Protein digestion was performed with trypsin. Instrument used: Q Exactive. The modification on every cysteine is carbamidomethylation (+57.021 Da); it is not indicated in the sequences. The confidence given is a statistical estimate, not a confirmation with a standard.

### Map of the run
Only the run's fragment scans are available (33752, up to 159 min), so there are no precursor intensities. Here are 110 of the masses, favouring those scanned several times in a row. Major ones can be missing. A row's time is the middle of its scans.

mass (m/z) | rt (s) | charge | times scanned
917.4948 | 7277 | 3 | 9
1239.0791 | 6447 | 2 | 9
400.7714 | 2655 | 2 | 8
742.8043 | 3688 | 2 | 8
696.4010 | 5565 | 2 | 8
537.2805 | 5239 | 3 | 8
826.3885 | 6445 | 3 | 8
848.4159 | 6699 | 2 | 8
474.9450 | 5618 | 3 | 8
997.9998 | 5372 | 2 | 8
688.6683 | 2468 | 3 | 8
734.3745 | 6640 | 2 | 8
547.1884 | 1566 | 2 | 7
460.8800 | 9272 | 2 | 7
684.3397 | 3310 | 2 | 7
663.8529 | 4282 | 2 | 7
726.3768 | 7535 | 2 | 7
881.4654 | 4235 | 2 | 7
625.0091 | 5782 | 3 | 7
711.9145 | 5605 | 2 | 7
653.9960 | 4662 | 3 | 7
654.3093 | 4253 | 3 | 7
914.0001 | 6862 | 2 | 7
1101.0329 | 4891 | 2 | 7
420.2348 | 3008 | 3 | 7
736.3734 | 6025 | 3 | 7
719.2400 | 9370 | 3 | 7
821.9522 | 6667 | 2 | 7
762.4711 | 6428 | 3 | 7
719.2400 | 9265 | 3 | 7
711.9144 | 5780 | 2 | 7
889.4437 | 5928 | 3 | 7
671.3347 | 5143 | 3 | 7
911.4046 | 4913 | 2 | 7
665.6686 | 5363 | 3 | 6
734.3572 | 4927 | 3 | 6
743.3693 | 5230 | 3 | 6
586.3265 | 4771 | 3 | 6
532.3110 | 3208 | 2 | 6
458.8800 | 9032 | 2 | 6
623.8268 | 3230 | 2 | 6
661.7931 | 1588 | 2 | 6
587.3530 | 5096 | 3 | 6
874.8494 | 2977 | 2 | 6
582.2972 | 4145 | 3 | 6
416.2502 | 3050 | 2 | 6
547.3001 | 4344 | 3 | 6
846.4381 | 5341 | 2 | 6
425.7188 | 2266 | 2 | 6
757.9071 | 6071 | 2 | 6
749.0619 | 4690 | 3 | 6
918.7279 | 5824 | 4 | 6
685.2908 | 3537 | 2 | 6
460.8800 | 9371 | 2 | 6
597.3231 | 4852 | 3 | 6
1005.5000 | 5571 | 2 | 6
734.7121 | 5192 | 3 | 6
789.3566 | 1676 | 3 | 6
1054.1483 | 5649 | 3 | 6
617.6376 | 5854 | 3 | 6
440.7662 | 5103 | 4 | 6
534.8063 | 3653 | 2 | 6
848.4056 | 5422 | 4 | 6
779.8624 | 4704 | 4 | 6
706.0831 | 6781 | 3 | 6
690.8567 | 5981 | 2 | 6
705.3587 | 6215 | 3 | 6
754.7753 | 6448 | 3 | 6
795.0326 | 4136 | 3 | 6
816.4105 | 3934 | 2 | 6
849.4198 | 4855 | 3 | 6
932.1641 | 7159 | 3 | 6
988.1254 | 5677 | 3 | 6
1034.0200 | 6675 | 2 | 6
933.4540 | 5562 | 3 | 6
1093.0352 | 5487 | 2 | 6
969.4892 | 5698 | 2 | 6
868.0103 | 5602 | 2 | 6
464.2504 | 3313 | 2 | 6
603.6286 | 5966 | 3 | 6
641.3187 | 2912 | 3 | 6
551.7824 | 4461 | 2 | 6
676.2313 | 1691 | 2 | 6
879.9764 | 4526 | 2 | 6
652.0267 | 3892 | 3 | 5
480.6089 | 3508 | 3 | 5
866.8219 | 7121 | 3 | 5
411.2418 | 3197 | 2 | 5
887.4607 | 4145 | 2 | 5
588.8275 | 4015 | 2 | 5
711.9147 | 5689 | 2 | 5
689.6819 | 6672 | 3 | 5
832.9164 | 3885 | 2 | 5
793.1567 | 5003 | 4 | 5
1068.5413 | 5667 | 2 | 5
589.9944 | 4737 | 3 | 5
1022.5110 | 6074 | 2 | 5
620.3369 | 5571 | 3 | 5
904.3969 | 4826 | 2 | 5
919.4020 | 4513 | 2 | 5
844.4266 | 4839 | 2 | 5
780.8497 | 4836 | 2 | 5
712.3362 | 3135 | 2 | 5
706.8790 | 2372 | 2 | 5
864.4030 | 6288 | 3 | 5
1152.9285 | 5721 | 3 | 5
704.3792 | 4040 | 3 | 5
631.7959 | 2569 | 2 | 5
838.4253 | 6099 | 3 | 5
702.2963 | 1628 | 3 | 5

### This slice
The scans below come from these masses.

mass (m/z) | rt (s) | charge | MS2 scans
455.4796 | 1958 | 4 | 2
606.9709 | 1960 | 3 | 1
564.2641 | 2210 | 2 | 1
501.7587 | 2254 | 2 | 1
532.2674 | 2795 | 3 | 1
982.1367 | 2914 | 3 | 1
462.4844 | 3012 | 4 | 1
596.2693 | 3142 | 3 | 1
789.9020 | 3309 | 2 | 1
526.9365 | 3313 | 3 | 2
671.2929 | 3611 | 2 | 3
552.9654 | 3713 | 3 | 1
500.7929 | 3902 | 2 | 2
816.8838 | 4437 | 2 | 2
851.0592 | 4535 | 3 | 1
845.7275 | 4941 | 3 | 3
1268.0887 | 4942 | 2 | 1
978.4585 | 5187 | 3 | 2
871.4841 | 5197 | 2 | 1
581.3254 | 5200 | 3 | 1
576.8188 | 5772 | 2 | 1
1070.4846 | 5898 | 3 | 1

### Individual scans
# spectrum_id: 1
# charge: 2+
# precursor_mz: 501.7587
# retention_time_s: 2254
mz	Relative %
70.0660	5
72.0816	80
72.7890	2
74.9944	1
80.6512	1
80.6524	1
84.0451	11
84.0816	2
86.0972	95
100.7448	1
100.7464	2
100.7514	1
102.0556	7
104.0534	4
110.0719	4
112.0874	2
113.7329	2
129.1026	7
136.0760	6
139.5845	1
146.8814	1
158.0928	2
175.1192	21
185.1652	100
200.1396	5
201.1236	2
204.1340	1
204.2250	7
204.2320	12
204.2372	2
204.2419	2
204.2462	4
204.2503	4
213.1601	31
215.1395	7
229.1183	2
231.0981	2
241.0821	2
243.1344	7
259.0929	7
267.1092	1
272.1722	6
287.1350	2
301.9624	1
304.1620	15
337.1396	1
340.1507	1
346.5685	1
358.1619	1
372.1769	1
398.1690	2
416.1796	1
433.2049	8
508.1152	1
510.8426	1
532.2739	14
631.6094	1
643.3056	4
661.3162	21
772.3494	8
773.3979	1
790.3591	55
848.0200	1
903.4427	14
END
Assignment: VLEEVEER
Confidence in the match: 0.99
Peak assignments: 72.08 [imm V] | 84.05 [imm E-H2O] | 86.10 [imm L/I] | 102.06 [imm E] | 112.09 [imm R-NH3] | 158.09 [y(1)-NH3] | 175.12 [y(1)] | 185.17 [a(2)] | 201.12 [int EV-CO] | 213.16 [b(2)] | 215.14 [int LE-CO] | 229.12 [int EV] | 231.10 [int EE-CO] | 241.08 [int EE-H2O] | 243.13 [int LE] | 259.09 [int EE] | 287.14 [y(2)-NH3] | 304.16 [y(2)] | 340.15 [int EEV-H2O] | 358.16 [int EEV] | 372.18 [int LEE] | 416.18 [y(3)-NH3] | 433.20 [y(3)] | 532.27 [y(4)] | 643.31 [y(5)-H2O] | 661.32 [y(5)] | 772.35 [y(6)-H2O] | 790.36 [y(6)] | 903.44 [y(7)]

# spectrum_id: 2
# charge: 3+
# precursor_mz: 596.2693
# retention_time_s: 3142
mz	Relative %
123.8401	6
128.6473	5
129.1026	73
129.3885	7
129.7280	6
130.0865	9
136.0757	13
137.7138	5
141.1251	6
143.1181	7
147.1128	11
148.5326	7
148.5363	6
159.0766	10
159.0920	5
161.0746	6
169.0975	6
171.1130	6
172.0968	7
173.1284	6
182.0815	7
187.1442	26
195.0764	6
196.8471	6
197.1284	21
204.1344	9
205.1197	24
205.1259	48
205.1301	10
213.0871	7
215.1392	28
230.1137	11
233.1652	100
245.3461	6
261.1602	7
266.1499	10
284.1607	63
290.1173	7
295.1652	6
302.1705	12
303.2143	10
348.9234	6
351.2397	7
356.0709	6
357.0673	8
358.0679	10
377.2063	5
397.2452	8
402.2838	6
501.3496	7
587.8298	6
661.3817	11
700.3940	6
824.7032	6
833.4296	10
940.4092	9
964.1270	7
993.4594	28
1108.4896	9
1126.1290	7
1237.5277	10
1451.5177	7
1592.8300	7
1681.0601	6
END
Assignment: FITGMEDCGDCVVRK
Confidence in the match: 0.99
Peak assignments: 129.10 [y(1)-H2O] | 130.09 [y(1)-NH3] | 147.11 [y(1)] | 233.17 [a(2)] | 261.16 [b(2)] | 290.12 [int TGM] | 303.21 [y(2)] | 402.28 [y(3)] | 501.35 [y(4)] | 661.38 [y(5)] | 833.43 [y(7)] | 993.46 [y(8)] | 1108.49 [y(9)] | 1237.53 [y(10)]

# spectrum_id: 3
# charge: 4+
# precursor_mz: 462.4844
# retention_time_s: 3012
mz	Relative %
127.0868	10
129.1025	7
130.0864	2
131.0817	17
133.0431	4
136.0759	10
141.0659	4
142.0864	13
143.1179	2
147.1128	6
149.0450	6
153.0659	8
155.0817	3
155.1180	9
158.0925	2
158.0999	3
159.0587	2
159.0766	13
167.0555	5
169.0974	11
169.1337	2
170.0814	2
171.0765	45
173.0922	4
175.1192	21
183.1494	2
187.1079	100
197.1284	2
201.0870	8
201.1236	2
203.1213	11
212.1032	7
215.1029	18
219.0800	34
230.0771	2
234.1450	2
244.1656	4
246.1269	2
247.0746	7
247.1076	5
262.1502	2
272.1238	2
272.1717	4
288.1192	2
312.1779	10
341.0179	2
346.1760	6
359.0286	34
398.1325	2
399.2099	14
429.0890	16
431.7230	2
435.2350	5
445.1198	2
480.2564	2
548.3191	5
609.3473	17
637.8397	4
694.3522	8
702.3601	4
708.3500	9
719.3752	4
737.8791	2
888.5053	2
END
Assignment: DVASAEALLDRHQEHR
Confidence in the match: 0.90
Peak assignments: 158.09 [y(1)-NH3] | 175.12 [y(1)] | 187.11 [a(2)] | 215.10 [b(2)] | 272.12 [int AEA] | 288.12 [int SAE] | 312.18 [y(2)] | 431.72 [y(6)^2] | 637.84 [y(10)^2] | 702.36 [y(11)^2] | 737.88 [y(12)^2]

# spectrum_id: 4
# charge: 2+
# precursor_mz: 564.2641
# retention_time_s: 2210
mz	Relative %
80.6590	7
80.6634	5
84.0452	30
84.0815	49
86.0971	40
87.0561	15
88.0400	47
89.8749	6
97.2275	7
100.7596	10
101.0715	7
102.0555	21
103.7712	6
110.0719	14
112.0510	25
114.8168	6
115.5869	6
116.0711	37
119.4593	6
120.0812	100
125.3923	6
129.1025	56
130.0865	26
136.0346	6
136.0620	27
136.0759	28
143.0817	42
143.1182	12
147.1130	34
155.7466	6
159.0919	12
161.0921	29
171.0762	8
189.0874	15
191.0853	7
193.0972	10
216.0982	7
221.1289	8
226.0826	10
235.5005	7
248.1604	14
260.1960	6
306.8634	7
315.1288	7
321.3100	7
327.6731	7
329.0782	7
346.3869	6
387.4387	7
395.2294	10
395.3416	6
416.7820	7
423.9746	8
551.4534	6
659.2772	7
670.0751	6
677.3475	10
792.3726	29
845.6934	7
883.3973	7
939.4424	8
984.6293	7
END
Assignment: STFDENSSIK
Confidence in the match: 0.85
Peak assignments: 84.05 [imm E-H2O] | 84.08 [imm K-NH3] | 86.10 [imm L/I] | 87.06 [imm N] | 88.04 [imm D] | 102.06 [imm E] | 120.08 [imm F] | 129.10 [y(1)-H2O] | 130.09 [y(1)-NH3] | 147.11 [y(1)] | 161.09 [a(2)] | 171.08 [b(2)-H2O] | 189.09 [b(2)] | 260.20 [y(2)] | 677.35 [y(6)] | 792.37 [y(7)] | 939.44 [y(8)]

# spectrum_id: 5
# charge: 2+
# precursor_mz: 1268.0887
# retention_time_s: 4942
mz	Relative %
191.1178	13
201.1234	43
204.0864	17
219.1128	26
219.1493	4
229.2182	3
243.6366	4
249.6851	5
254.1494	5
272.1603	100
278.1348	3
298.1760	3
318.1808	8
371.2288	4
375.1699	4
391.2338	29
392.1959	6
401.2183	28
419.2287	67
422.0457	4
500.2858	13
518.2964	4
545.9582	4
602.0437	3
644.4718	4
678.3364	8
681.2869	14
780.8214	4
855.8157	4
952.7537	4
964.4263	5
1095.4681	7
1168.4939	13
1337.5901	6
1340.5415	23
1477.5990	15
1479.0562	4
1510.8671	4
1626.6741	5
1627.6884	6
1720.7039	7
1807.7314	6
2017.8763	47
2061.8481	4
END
Assignment: TVAFVPISGWHGDNMLESSDNMK
Confidence in the match: 0.99
Peak assignments: 191.12 [int AF-CO] | 201.12 [b(2)] | 219.11 [int AF] | 254.15 [b(3)-H2O] | 272.16 [b(3)] | 298.18 [int PIS] | 318.18 [int VAF] | 375.17 [y(3)-NH3] | 391.23 [a(4)] | 392.20 [y(3)] | 401.22 [b(4)-H2O] | 419.23 [b(4)] | 500.29 [b(5)-H2O] | 518.30 [b(5)] | 678.34 [int PISGWH] | 681.29 [y(6)] | 1168.49 [y(10)] | 1340.54 [y(12)] | 1477.60 [y(13)] | 1720.70 [y(15)] | 1807.73 [y(16)] | 2017.88 [y(18)]

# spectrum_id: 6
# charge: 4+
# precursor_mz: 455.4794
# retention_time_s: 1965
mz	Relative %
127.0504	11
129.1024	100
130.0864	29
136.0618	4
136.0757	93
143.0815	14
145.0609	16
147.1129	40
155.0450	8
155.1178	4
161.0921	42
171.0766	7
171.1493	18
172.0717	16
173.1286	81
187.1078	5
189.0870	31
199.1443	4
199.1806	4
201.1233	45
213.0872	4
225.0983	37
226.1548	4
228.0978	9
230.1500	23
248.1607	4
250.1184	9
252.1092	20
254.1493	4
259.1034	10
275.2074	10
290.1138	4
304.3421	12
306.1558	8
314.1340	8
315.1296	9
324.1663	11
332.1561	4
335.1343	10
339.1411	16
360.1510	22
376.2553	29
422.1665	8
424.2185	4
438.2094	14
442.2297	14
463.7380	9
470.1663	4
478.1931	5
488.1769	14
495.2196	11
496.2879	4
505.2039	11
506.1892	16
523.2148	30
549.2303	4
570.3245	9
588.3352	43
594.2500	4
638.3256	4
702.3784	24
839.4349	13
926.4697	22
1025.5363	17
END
Assignment: TSGNYATVVSHNPDTKK
Confidence in the match: 0.99
Peak assignments: 127.05 [int SG-H2O] | 129.10 [y(1)-H2O] | 130.09 [y(1)-NH3] | 136.08 [imm Y] | 145.06 [int SG] | 147.11 [y(1)] | 161.09 [a(2)] | 171.08 [b(2)-H2O] | 171.15 [int VV-CO] | 172.07 [int GN] | 173.13 [int TV-CO] | 187.11 [int VS] | 189.09 [b(2)] | 199.14 [int VV] | 201.12 [int TV] | 213.09 [int PD] | 225.10 [int SH] | 228.10 [b(3)-H2O] | 230.15 [int TK] | 252.11 [int HN] | 259.10 [int SGN] | 275.21 [y(2)] | 306.16 [int VSH-H2O] | 314.13 [int PDT] | 324.17 [int VSH] | 332.16 [a(4)] | 335.13 [int GNY] | 339.14 [int SHN] | 360.15 [b(4)] | 376.26 [y(3)] | 422.17 [int SGNY] | 438.21 [int VSHN] | 442.23 [int PDTK] | 463.74 [y(8)^2] | 495.22 [a(5)] | 505.20 [b(5)-H2O] | 506.19 [b(5)-NH3] | 523.21 [b(5)] | 570.32 [y(5)-H2O] | 588.34 [y(5)] | 594.25 [b(6)] | 702.38 [y(6)] | 839.43 [y(7)] | 926.47 [y(8)] | 1025.54 [y(9)]

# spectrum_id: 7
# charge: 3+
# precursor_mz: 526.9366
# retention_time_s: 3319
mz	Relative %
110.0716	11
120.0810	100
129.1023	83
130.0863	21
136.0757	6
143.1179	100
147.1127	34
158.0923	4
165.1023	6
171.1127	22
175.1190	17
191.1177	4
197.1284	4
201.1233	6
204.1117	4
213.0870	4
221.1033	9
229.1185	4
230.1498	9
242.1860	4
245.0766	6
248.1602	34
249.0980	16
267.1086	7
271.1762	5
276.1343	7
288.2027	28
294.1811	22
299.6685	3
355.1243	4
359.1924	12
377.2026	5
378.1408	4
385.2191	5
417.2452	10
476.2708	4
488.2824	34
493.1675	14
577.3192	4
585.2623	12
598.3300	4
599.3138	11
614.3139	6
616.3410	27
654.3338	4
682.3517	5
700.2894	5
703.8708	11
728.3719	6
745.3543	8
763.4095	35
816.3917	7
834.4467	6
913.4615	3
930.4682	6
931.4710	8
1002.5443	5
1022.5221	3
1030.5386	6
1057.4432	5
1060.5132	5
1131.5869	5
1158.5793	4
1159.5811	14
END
Assignment: IKEENMAFQAEIR
Confidence in the match: 0.99
Peak assignments: 120.08 [imm F] | 158.09 [y(1)-NH3] | 175.12 [y(1)] | 242.19 [b(2)] | 271.18 [y(2)-NH3] | 288.20 [y(2)] | 299.67 [y(5)-H2O^2] | 417.25 [y(3)] | 488.28 [y(4)] | 598.33 [y(5)-H2O] | 599.31 [y(5)-NH3] | 614.31 [b(5)] | 616.34 [y(5)] | 745.35 [b(6)] | 763.41 [y(6)] | 816.39 [b(7)] | 834.45 [y(7)]

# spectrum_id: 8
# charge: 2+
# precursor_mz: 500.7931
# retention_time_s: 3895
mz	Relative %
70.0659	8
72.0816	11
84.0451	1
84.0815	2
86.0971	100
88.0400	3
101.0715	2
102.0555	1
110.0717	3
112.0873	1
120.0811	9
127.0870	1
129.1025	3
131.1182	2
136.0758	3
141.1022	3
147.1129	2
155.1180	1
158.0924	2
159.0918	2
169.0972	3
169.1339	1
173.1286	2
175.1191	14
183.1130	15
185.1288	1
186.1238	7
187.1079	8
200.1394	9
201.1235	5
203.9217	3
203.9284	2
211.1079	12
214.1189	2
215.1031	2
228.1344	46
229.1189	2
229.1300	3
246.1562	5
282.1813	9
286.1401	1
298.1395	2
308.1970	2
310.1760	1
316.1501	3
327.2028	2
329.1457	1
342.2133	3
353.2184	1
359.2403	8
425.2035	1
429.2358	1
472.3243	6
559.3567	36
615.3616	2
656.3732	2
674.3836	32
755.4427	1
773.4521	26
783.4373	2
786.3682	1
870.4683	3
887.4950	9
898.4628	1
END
Assignment: LNVDSIIAR
Confidence in the match: 0.99
Peak assignments: 72.08 [imm V] | 86.10 [imm L/I] | 88.04 [imm D] | 112.09 [imm R-NH3] | 158.09 [y(1)-NH3] | 173.13 [int SI-CO] | 175.12 [y(1)] | 183.11 [int SI-H2O] | 185.13 [int IA] | 186.12 [int NV-CO] | 187.11 [int VD-CO] | 200.14 [a(2)] | 201.12 [int SI] | 211.11 [b(2)-NH3] | 214.12 [int NV] | 215.10 [int VD] | 228.13 [b(2)] | 229.13 [y(2)-NH3] | 246.16 [y(2)] | 298.14 [int DSI-H2O] | 310.18 [b(3)-NH3] | 316.15 [int DSI] | 327.20 [b(3)] | 329.15 [int NVD] | 342.21 [y(3)-NH3] | 359.24 [y(3)] | 425.20 [b(4)-NH3] | 429.24 [int DSII] | 472.32 [y(4)] | 559.36 [y(5)] | 656.37 [y(6)-H2O] | 674.38 [y(6)] | 773.45 [y(7)] | 870.47 [y(8)-NH3] | 887.50 [y(8)]

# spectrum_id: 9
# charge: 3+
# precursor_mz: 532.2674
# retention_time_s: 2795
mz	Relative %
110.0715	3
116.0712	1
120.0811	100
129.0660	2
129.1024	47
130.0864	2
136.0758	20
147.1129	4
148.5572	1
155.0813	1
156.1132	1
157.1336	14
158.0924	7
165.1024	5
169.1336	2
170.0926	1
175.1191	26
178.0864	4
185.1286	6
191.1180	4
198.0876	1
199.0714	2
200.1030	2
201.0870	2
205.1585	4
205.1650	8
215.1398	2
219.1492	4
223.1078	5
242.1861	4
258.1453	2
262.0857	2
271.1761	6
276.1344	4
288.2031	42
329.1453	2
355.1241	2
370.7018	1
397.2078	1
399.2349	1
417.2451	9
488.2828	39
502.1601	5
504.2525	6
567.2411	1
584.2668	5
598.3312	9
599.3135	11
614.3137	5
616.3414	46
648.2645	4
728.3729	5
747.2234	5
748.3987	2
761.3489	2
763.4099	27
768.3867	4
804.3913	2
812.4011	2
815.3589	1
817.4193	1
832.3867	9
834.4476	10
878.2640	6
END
Relative to scan 7, this peptide measures about 15.99 Da heavier. The peaks in common include scan 7's b(5), y(1), y(2), y(3), y(4), y(5), y(6) and y(7). Moved by the same mass: scan 7's b(6) to 761.35, b(7) to 832.39.
Assignment: IKEENM[Oxidation]AFQAEIR
Confidence in the match: 0.98
Peak assignments: 120.08 [imm F] | 158.09 [y(1)-NH3] | 175.12 [y(1)] | 200.10 [int QA] | 201.09 [int AE] | 242.19 [b(2)] | 258.15 [int KE] | 262.09 [int NM[Oxidation]] | 271.18 [y(2)-NH3] | 276.13 [int FQ] | 288.20 [y(2)] | 329.15 [int QAE] | 399.23 [y(3)-H2O] | 417.25 [y(3)] | 488.28 [y(4)] | 598.33 [y(5)-H2O] | 599.31 [y(5)-NH3] | 614.31 [b(5)] | 616.34 [y(5)] | 761.35 [b(6)] | 763.41 [y(6)] | 768.39 [b(7)-CH4SO] | 804.39 [a(7)] | 815.36 [b(7)-NH3] | 817.42 [y(7)-NH3] | 832.39 [b(7)] | 834.45 [y(7)]

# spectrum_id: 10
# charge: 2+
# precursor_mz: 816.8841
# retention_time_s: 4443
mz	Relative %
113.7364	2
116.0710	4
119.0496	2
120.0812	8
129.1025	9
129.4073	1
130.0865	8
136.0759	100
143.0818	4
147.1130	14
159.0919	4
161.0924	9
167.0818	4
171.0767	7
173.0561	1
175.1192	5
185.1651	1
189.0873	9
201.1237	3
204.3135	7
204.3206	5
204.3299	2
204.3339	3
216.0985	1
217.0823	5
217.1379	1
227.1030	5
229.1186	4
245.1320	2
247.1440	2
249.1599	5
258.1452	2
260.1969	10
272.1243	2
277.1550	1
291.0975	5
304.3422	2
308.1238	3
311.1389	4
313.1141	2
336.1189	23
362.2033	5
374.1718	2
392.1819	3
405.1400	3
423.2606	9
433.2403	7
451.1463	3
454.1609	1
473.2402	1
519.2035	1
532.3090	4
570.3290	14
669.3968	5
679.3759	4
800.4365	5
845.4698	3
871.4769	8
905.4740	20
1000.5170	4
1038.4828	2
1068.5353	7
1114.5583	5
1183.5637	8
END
Assignment: TSTDNNEAMVFYLK
Confidence in the match: 0.99
Peak assignments: 120.08 [imm F] | 129.10 [y(1)-H2O] | 130.09 [y(1)-NH3] | 136.08 [imm Y] | 147.11 [y(1)] | 161.09 [a(2)] | 171.08 [b(2)-H2O] | 189.09 [b(2)] | 217.08 [int TD] | 247.14 [int VF] | 249.16 [int YL-CO] | 260.20 [y(2)] | 272.12 [b(3)-H2O] | 277.16 [int YL] | 311.14 [int FY] | 423.26 [y(3)] | 519.20 [b(5)] | 570.33 [y(4)] | 669.40 [y(5)] | 800.44 [y(6)] | 871.48 [y(7)] | 1000.52 [y(8)] | 1114.56 [y(9)]

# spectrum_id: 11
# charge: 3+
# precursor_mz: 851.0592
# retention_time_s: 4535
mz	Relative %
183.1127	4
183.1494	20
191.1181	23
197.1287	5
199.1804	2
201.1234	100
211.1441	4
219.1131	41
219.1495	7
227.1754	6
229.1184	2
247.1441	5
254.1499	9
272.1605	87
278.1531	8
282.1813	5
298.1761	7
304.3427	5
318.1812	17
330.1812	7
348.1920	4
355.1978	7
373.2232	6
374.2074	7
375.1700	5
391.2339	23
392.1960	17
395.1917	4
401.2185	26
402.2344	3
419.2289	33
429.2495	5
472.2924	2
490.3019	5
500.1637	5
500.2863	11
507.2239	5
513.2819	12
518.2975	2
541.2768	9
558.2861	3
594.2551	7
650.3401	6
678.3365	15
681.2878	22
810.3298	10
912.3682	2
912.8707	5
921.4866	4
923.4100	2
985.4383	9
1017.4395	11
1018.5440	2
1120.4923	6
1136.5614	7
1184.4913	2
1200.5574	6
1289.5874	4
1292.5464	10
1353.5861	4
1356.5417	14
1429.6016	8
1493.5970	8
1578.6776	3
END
Compared with scan 5, this peptide measures about 15.99 Da heavier. The peaks in common include scan 5's b(2), b(3), b(4), b(5), y(3) and y(6). Shifted by that mass: that scan's y(10) to 1184.49, y(12) to 1356.54, y(13) to 1493.60.
Assignment: TVAFVPISGWHGDNM[Oxidation]LESSDNMK
Confidence in the match: 0.99
Peak assignments: 183.11 [b(2)-H2O] | 183.15 [int PI-CO] | 191.12 [int AF-CO] | 197.13 [int VP] | 201.12 [b(2)] | 211.14 [int PI] | 219.11 [int AF] | 219.15 [int FV-CO] | 247.14 [int FV] | 254.15 [b(3)-H2O] | 272.16 [b(3)] | 278.15 [y(2)] | 298.18 [int PIS] | 318.18 [int VAF] | 355.20 [int PISG] | 375.17 [y(3)-NH3] | 391.23 [a(4)] | 392.20 [y(3)] | 401.22 [b(4)-H2O] | 419.23 [b(4)] | 490.30 [a(5)] | 500.29 [b(5)-H2O] | 507.22 [y(4)] | 518.30 [b(5)] | 541.28 [int PISGW] | 594.26 [y(5)] | 678.34 [int PISGWH] | 681.29 [y(6)] | 810.33 [y(7)] | 912.37 [y(16)^2] | 923.41 [y(8)] | 985.44 [y(18)-CH4SO^2] | 1017.44 [y(18)^2] | 1120.49 [y(10)-CH4SO] | 1184.49 [y(10)] | 1292.55 [y(12)-CH4SO] | 1356.54 [y(12)] | 1429.60 [y(13)-CH4SO] | 1493.60 [y(13)]

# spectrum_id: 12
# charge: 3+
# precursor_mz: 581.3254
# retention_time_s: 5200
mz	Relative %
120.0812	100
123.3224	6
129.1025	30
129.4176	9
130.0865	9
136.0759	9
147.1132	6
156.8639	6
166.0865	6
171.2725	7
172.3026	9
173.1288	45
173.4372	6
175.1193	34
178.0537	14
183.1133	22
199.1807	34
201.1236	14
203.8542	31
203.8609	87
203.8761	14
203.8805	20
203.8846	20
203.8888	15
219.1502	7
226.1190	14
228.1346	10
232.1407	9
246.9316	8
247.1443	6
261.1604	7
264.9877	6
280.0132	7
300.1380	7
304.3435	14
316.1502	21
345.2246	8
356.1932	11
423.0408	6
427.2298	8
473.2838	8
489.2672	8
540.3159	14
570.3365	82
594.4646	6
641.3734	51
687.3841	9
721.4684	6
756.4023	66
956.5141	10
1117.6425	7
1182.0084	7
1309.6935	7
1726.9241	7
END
Assignment: AGVQALFVTVDAPQLGR
Confidence in the match: 0.99
Peak assignments: 120.08 [imm F] | 173.13 [int VT-CO] | 175.12 [y(1)] | 183.11 [int VT-H2O] | 201.12 [int VT] | 219.15 [int FV-CO] | 226.12 [int PQ] | 228.13 [b(3)] | 232.14 [y(2)] | 247.14 [int FV] | 261.16 [int LF] | 316.15 [int TVD] | 345.22 [y(3)] | 356.19 [b(4)] | 427.23 [b(5)] | 473.28 [y(4)] | 540.32 [b(6)] | 570.34 [y(5)] | 641.37 [y(6)] | 687.38 [b(7)] | 756.40 [y(7)] | 956.51 [y(9)]

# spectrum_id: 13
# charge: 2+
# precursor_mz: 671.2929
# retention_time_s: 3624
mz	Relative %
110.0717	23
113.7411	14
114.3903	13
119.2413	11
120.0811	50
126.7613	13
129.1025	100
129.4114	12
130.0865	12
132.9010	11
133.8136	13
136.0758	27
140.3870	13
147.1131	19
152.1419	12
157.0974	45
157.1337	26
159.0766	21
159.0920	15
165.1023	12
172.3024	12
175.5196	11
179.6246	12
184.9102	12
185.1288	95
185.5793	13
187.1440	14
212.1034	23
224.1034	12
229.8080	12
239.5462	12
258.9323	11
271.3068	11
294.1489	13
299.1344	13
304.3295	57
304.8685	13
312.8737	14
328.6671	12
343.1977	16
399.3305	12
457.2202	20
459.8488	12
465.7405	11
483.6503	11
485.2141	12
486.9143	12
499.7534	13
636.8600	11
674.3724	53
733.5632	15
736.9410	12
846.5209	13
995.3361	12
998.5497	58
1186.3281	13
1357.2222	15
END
Assignment: no reliable match

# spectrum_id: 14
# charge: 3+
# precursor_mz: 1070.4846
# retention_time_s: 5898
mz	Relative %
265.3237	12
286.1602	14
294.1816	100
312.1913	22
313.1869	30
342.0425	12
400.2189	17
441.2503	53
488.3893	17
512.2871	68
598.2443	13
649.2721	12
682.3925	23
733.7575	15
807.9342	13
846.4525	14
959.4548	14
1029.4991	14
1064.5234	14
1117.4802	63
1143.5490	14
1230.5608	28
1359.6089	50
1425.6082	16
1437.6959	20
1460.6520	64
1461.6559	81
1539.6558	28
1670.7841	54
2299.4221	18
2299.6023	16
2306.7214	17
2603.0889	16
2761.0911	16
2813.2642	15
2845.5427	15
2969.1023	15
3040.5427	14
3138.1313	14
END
Assignment: SPSKPVCCGTTSYNPLTELCCDGIAFFK
Confidence in the match: 0.90
Peak assignments: 294.18 [y(2)] | 312.19 [int PLT] | 313.19 [y(5)^2] | 400.22 [b(4)] | 441.25 [y(3)] | 512.29 [y(4)] | 682.39 [y(6)] | 1117.48 [y(9)] | 1230.56 [y(10)] | 1359.61 [y(11)] | 1425.61 [b(13)] | 1460.65 [y(12)] | 1461.66 [y(12)+i] | 1539.66 [b(14)] | 1670.78 [y(14)]

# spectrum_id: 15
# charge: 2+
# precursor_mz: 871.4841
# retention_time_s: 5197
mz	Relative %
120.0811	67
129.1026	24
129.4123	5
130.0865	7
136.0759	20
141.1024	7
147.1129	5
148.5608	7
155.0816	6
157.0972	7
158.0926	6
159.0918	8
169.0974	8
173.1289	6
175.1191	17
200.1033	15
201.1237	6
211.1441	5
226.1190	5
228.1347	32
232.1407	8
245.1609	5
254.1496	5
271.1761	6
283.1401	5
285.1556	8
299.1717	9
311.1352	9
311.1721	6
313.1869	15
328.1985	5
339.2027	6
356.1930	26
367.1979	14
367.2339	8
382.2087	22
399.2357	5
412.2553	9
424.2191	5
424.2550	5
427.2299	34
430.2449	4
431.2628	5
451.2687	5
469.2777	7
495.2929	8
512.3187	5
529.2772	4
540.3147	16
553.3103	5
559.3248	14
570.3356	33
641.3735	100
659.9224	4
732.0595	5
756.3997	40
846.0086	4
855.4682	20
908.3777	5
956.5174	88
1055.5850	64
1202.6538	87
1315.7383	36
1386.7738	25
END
The same neutral mass as scan 12, at another charge and at about the same time. Shared peaks include scan 12's b(5), b(6), y(1), y(2), y(5), y(6), y(7) and y(9).
Assignment: AGVQALFVTVDAPQLGR
Confidence in the match: 0.99
Peak assignments: 120.08 [imm F] | 129.10 [int GV-CO] | 141.10 [int AP-CO] | 157.10 [int GV] | 158.09 [y(1)-NH3] | 169.10 [int AP] | 173.13 [int VT-CO] | 175.12 [y(1)] | 200.10 [int QA] | 201.12 [int VT] | 226.12 [int PQ] | 228.13 [b(3)] | 232.14 [y(2)] | 285.16 [int GVQ] | 299.17 [int VQA] | 313.19 [int QAL] | 328.20 [y(3)-NH3] | 339.20 [int PQL] | 356.19 [b(4)] | 399.24 [a(5)] | 412.26 [int VQAL] | 427.23 [b(5)] | 431.26 [int ALFV] | 512.32 [a(6)] | 540.31 [b(6)] | 553.31 [y(5)-NH3] | 570.34 [y(5)] | 641.37 [y(6)] | 756.40 [y(7)] | 855.47 [y(8)] | 956.52 [y(9)] | 1055.59 [y(10)] | 1202.65 [y(11)] | 1315.74 [y(12)] | 1386.77 [y(13)]

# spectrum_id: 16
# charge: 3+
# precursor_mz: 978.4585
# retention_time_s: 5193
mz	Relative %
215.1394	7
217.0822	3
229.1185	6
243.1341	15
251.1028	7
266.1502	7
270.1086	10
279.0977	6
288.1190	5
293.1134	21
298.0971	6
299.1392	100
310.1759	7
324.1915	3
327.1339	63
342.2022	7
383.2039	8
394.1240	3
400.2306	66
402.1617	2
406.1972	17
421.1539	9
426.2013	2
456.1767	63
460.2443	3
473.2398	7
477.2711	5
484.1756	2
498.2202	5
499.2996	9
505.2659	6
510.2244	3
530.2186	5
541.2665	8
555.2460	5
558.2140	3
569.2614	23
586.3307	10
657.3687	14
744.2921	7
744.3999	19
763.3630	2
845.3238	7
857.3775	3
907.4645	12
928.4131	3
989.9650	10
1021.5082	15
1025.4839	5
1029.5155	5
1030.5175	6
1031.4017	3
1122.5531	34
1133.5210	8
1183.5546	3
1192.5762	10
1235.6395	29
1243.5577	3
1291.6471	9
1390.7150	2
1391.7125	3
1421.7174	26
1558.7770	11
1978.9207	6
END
Assignment: YYELVSEAPYCHWLTNYSASVPQR
Confidence in the match: 0.99
Peak assignments: 215.14 [int LT] | 217.08 [int SE] | 243.13 [int EL] | 251.10 [int YS] | 270.11 [int SEA-H2O] | 288.12 [int SEA] | 293.11 [int YE] | 298.10 [int CH] | 299.14 [a(2)] | 324.19 [int ELV-H2O] | 327.13 [b(2)] | 342.20 [int ELV] | 383.20 [y(3)-NH3] | 400.23 [y(3)] | 406.20 [int YEL] | 421.15 [int PYC] | 456.18 [b(3)] | 484.18 [int CHW] | 499.30 [y(4)] | 505.27 [int YELV] | 541.27 [a(4)] | 558.21 [int PYCH] | 569.26 [b(4)] | 586.33 [y(5)] | 657.37 [y(6)] | 744.29 [int PYCHW] | 744.40 [y(7)] | 857.38 [int PYCHWL] | 907.46 [y(8)] | 989.97 [y(16)^2] | 1021.51 [y(9)] | 1025.48 [y(17)^2] | 1122.55 [y(10)] | 1133.52 [y(19)^2] | 1235.64 [y(11)] | 1421.72 [y(12)] | 1558.78 [y(13)] | 1978.92 [y(16)]

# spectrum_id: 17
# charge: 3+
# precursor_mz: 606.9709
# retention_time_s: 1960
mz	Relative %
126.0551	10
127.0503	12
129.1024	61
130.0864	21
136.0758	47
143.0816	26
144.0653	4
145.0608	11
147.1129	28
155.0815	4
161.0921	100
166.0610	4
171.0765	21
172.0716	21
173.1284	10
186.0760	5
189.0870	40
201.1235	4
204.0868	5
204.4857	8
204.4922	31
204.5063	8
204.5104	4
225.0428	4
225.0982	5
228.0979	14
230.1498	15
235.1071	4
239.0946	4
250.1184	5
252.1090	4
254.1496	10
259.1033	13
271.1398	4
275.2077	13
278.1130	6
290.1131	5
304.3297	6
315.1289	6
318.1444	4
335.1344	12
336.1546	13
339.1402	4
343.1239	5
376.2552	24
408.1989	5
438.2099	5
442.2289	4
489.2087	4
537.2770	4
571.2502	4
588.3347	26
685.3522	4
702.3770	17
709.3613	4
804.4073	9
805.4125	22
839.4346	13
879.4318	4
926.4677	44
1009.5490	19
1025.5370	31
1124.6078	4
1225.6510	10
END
Same neutral mass as scan 6, at another charge and at about the same time. The peaks in common include scan 6's y(1), y(2), y(3), y(5), y(6), y(7), y(8) and y(9).
Assignment: TSGNYATVVSHNPDTKK
Confidence in the match: 0.99
Peak assignments: 127.05 [int SG-H2O] | 129.10 [y(1)-H2O] | 130.09 [y(1)-NH3] | 136.08 [imm Y] | 145.06 [int SG] | 147.11 [y(1)] | 161.09 [a(2)] | 171.08 [b(2)-H2O] | 172.07 [int GN] | 173.13 [int TV-CO] | 189.09 [b(2)] | 201.12 [int TV] | 225.10 [int SH] | 228.10 [b(3)-H2O] | 230.15 [int TK] | 235.11 [int YA] | 250.12 [int NY-CO] | 252.11 [int HN] | 259.10 [int SGN] | 275.21 [y(2)] | 278.11 [int NY] | 318.14 [int YAT-H2O] | 335.13 [int GNY] | 336.15 [int YAT] | 339.14 [int SHN] | 343.12 [b(4)-NH3] | 376.26 [y(3)] | 438.21 [int VSHN] | 442.23 [int PDTK] | 588.33 [y(5)] | 685.35 [y(6)-NH3] | 702.38 [y(6)] | 839.43 [y(7)] | 926.47 [y(8)] | 1025.54 [y(9)] | 1124.61 [y(10)] | 1225.65 [y(11)]

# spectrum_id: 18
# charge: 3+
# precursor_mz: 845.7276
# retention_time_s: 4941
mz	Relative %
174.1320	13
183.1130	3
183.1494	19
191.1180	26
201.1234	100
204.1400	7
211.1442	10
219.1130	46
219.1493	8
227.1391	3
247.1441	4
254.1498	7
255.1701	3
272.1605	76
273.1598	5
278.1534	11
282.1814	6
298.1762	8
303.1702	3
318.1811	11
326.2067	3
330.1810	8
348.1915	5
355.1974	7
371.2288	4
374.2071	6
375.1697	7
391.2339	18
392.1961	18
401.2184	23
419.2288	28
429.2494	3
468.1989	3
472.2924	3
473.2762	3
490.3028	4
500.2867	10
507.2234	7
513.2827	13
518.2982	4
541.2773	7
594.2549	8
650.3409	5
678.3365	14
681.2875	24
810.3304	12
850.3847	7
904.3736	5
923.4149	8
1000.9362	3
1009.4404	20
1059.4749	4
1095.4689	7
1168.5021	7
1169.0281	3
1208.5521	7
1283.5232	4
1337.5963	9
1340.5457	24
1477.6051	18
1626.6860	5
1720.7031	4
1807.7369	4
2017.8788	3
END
Same neutral mass as scan 5, in a different charge state and at about the same time. Recurring here: scan 5's y(3), y(6), y(10), y(12), y(13), y(15), y(16) and y(18).
Assignment: TVAFVPISGWHGDNMLESSDNMK
Confidence in the match: 0.99
Peak assignments: 183.11 [b(2)-H2O] | 183.15 [int PI-CO] | 191.12 [int AF-CO] | 201.12 [b(2)] | 211.14 [int PI] | 219.11 [int AF] | 219.15 [int FV-CO] | 247.14 [int FV] | 254.15 [b(3)-H2O] | 272.16 [b(3)] | 278.15 [y(2)] | 298.18 [int PIS] | 318.18 [int VAF] | 355.20 [int PISG] | 375.17 [y(3)-NH3] | 391.23 [a(4)] | 392.20 [y(3)] | 401.22 [b(4)-H2O] | 419.23 [b(4)] | 468.20 [int SGWH] | 490.30 [a(5)] | 500.29 [b(5)-H2O] | 507.22 [y(4)] | 518.30 [b(5)] | 541.28 [int PISGW] | 594.25 [y(5)] | 678.34 [int PISGWH] | 681.29 [y(6)] | 810.33 [y(7)] | 904.37 [y(16)^2] | 923.41 [y(8)] | 1000.94 [y(18)-NH3^2] | 1009.44 [y(18)^2] | 1168.50 [y(10)] | 1208.55 [y(22)-H2O^2] | 1283.52 [y(11)] | 1340.55 [y(12)] | 1477.61 [y(13)] | 1720.70 [y(15)] | 1807.74 [y(16)] | 2017.88 [y(18)]

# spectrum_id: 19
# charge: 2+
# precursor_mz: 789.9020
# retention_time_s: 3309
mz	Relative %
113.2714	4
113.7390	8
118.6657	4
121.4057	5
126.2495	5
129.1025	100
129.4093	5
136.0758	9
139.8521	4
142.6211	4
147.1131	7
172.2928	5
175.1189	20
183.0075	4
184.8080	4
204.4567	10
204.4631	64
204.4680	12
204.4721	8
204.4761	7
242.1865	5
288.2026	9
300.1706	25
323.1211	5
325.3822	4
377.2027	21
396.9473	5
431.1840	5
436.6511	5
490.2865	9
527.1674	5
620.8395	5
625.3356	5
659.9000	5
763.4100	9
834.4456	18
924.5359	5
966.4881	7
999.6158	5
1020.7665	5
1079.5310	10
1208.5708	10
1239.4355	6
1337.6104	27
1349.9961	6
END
Same neutral mass as scan 7, in a different charge state and at about the same time. Shared peaks include scan 7's b(2), y(1), y(2), y(6) and y(7).
Assignment: IKEENMAFQAEIR
Confidence in the match: 0.98
Peak assignments: 175.12 [y(1)] | 242.19 [b(2)] | 288.20 [y(2)] | 763.41 [y(6)] | 834.45 [y(7)] | 1079.53 [y(9)] | 1208.57 [y(10)] | 1337.61 [y(11)]

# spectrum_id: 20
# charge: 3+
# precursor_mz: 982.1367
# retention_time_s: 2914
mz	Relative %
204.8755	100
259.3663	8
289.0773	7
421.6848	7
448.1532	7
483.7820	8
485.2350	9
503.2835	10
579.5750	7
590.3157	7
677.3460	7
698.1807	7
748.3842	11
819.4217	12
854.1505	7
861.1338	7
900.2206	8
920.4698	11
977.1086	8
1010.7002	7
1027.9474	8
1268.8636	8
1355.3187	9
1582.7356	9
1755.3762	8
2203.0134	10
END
Assignment: AAAPSQTAYGASQGYSVGTQQTAASSPATSK
Confidence in the match: 0.60
Peak assignments: 503.28 [y(5)] | 590.32 [y(6)] | 677.35 [y(7)] | 748.38 [y(8)] | 819.42 [y(9)] | 920.47 [y(10)]

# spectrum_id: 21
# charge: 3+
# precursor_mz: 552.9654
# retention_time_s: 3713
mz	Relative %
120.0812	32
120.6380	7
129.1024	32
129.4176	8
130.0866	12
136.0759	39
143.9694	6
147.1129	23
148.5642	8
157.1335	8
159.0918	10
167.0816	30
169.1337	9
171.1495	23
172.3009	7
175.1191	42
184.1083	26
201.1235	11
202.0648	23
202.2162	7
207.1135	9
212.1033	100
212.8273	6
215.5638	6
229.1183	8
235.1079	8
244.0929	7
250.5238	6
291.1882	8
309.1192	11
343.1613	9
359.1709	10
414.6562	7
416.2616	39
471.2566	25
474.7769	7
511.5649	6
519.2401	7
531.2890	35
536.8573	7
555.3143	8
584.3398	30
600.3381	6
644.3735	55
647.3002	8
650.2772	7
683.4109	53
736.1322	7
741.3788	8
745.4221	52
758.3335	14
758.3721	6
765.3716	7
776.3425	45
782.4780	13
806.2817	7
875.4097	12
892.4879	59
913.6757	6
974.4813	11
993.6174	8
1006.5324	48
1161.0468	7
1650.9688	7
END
Assignment: KNDILVVVEQNEEK
Confidence in the match: 0.99
Peak assignments: 129.10 [y(1)-H2O] | 130.09 [y(1)-NH3] | 147.11 [y(1)] | 343.16 [int NDI] | 471.26 [b(4)] | 519.24 [y(4)] | 584.34 [b(5)] | 647.30 [y(5)] | 683.41 [b(6)] | 758.33 [y(6)-H2O] | 776.34 [y(6)] | 782.48 [b(7)] | 875.41 [y(7)] | 974.48 [y(8)]

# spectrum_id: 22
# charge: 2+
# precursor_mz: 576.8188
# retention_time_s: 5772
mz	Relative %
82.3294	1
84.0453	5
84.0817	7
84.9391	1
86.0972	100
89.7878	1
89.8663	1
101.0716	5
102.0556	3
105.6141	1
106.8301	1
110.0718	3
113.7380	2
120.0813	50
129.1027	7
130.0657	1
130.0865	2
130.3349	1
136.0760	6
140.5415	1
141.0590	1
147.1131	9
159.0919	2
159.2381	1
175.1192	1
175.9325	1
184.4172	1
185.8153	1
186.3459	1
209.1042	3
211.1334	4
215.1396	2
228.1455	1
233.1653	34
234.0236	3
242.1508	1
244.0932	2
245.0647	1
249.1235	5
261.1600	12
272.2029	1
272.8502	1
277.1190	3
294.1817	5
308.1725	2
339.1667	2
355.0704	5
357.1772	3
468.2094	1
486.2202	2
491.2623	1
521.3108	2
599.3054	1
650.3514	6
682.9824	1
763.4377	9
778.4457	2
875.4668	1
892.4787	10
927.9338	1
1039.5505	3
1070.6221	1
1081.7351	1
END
Assignment: IFEIENLFK
Confidence in the match: 0.99
Peak assignments: 84.05 [imm E-H2O] | 84.08 [imm K-NH3] | 86.10 [imm L/I] | 102.06 [imm E] | 120.08 [imm F] | 129.10 [y(1)-H2O] | 130.09 [y(1)-NH3] | 147.11 [y(1)] | 233.17 [a(2)] | 244.09 [int EN] | 249.12 [int FE-CO] | 261.16 [b(2)] | 277.12 [int FE] | 294.18 [y(2)] | 339.17 [int IEN-H2O] | 357.18 [int IEN] | 486.22 [int EIEN] | 521.31 [y(4)] | 650.35 [y(5)] | 763.44 [y(6)] | 892.48 [y(7)] | 1039.55 [y(8)]

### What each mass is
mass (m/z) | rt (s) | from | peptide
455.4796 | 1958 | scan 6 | TSGNYATVVSHNPDTKK
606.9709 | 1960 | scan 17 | TSGNYATVVSHNPDTKK
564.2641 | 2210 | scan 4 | STFDENSSIK
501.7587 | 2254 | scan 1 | VLEEVEER
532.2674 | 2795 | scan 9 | IKEENM[Oxidation]AFQAEIR
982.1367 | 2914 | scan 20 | AAAPSQTAYGASQGYSVGTQQTAASSPATSK (uncertain)
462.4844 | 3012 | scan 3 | DVASAEALLDRHQEHR
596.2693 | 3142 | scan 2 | FITGMEDCGDCVVRK
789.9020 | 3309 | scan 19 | IKEENMAFQAEIR
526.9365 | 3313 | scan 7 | IKEENMAFQAEIR
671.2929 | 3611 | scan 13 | unassigned
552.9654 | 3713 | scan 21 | KNDILVVVEQNEEK
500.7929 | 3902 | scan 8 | LNVDSIIAR
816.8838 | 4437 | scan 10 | TSTDNNEAMVFYLK
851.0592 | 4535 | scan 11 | TVAFVPISGWHGDNM[Oxidation]LESSDNMK
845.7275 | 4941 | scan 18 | TVAFVPISGWHGDNMLESSDNMK
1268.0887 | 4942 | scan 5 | TVAFVPISGWHGDNMLESSDNMK
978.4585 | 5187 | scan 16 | YYELVSEAPYCHWLTNYSASVPQR
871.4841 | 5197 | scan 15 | AGVQALFVTVDAPQLGR
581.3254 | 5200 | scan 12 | AGVQALFVTVDAPQLGR
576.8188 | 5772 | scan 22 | IFEIENLFK
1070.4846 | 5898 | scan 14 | SPSKPVCCGTTSYNPLTELCCDGIAFFK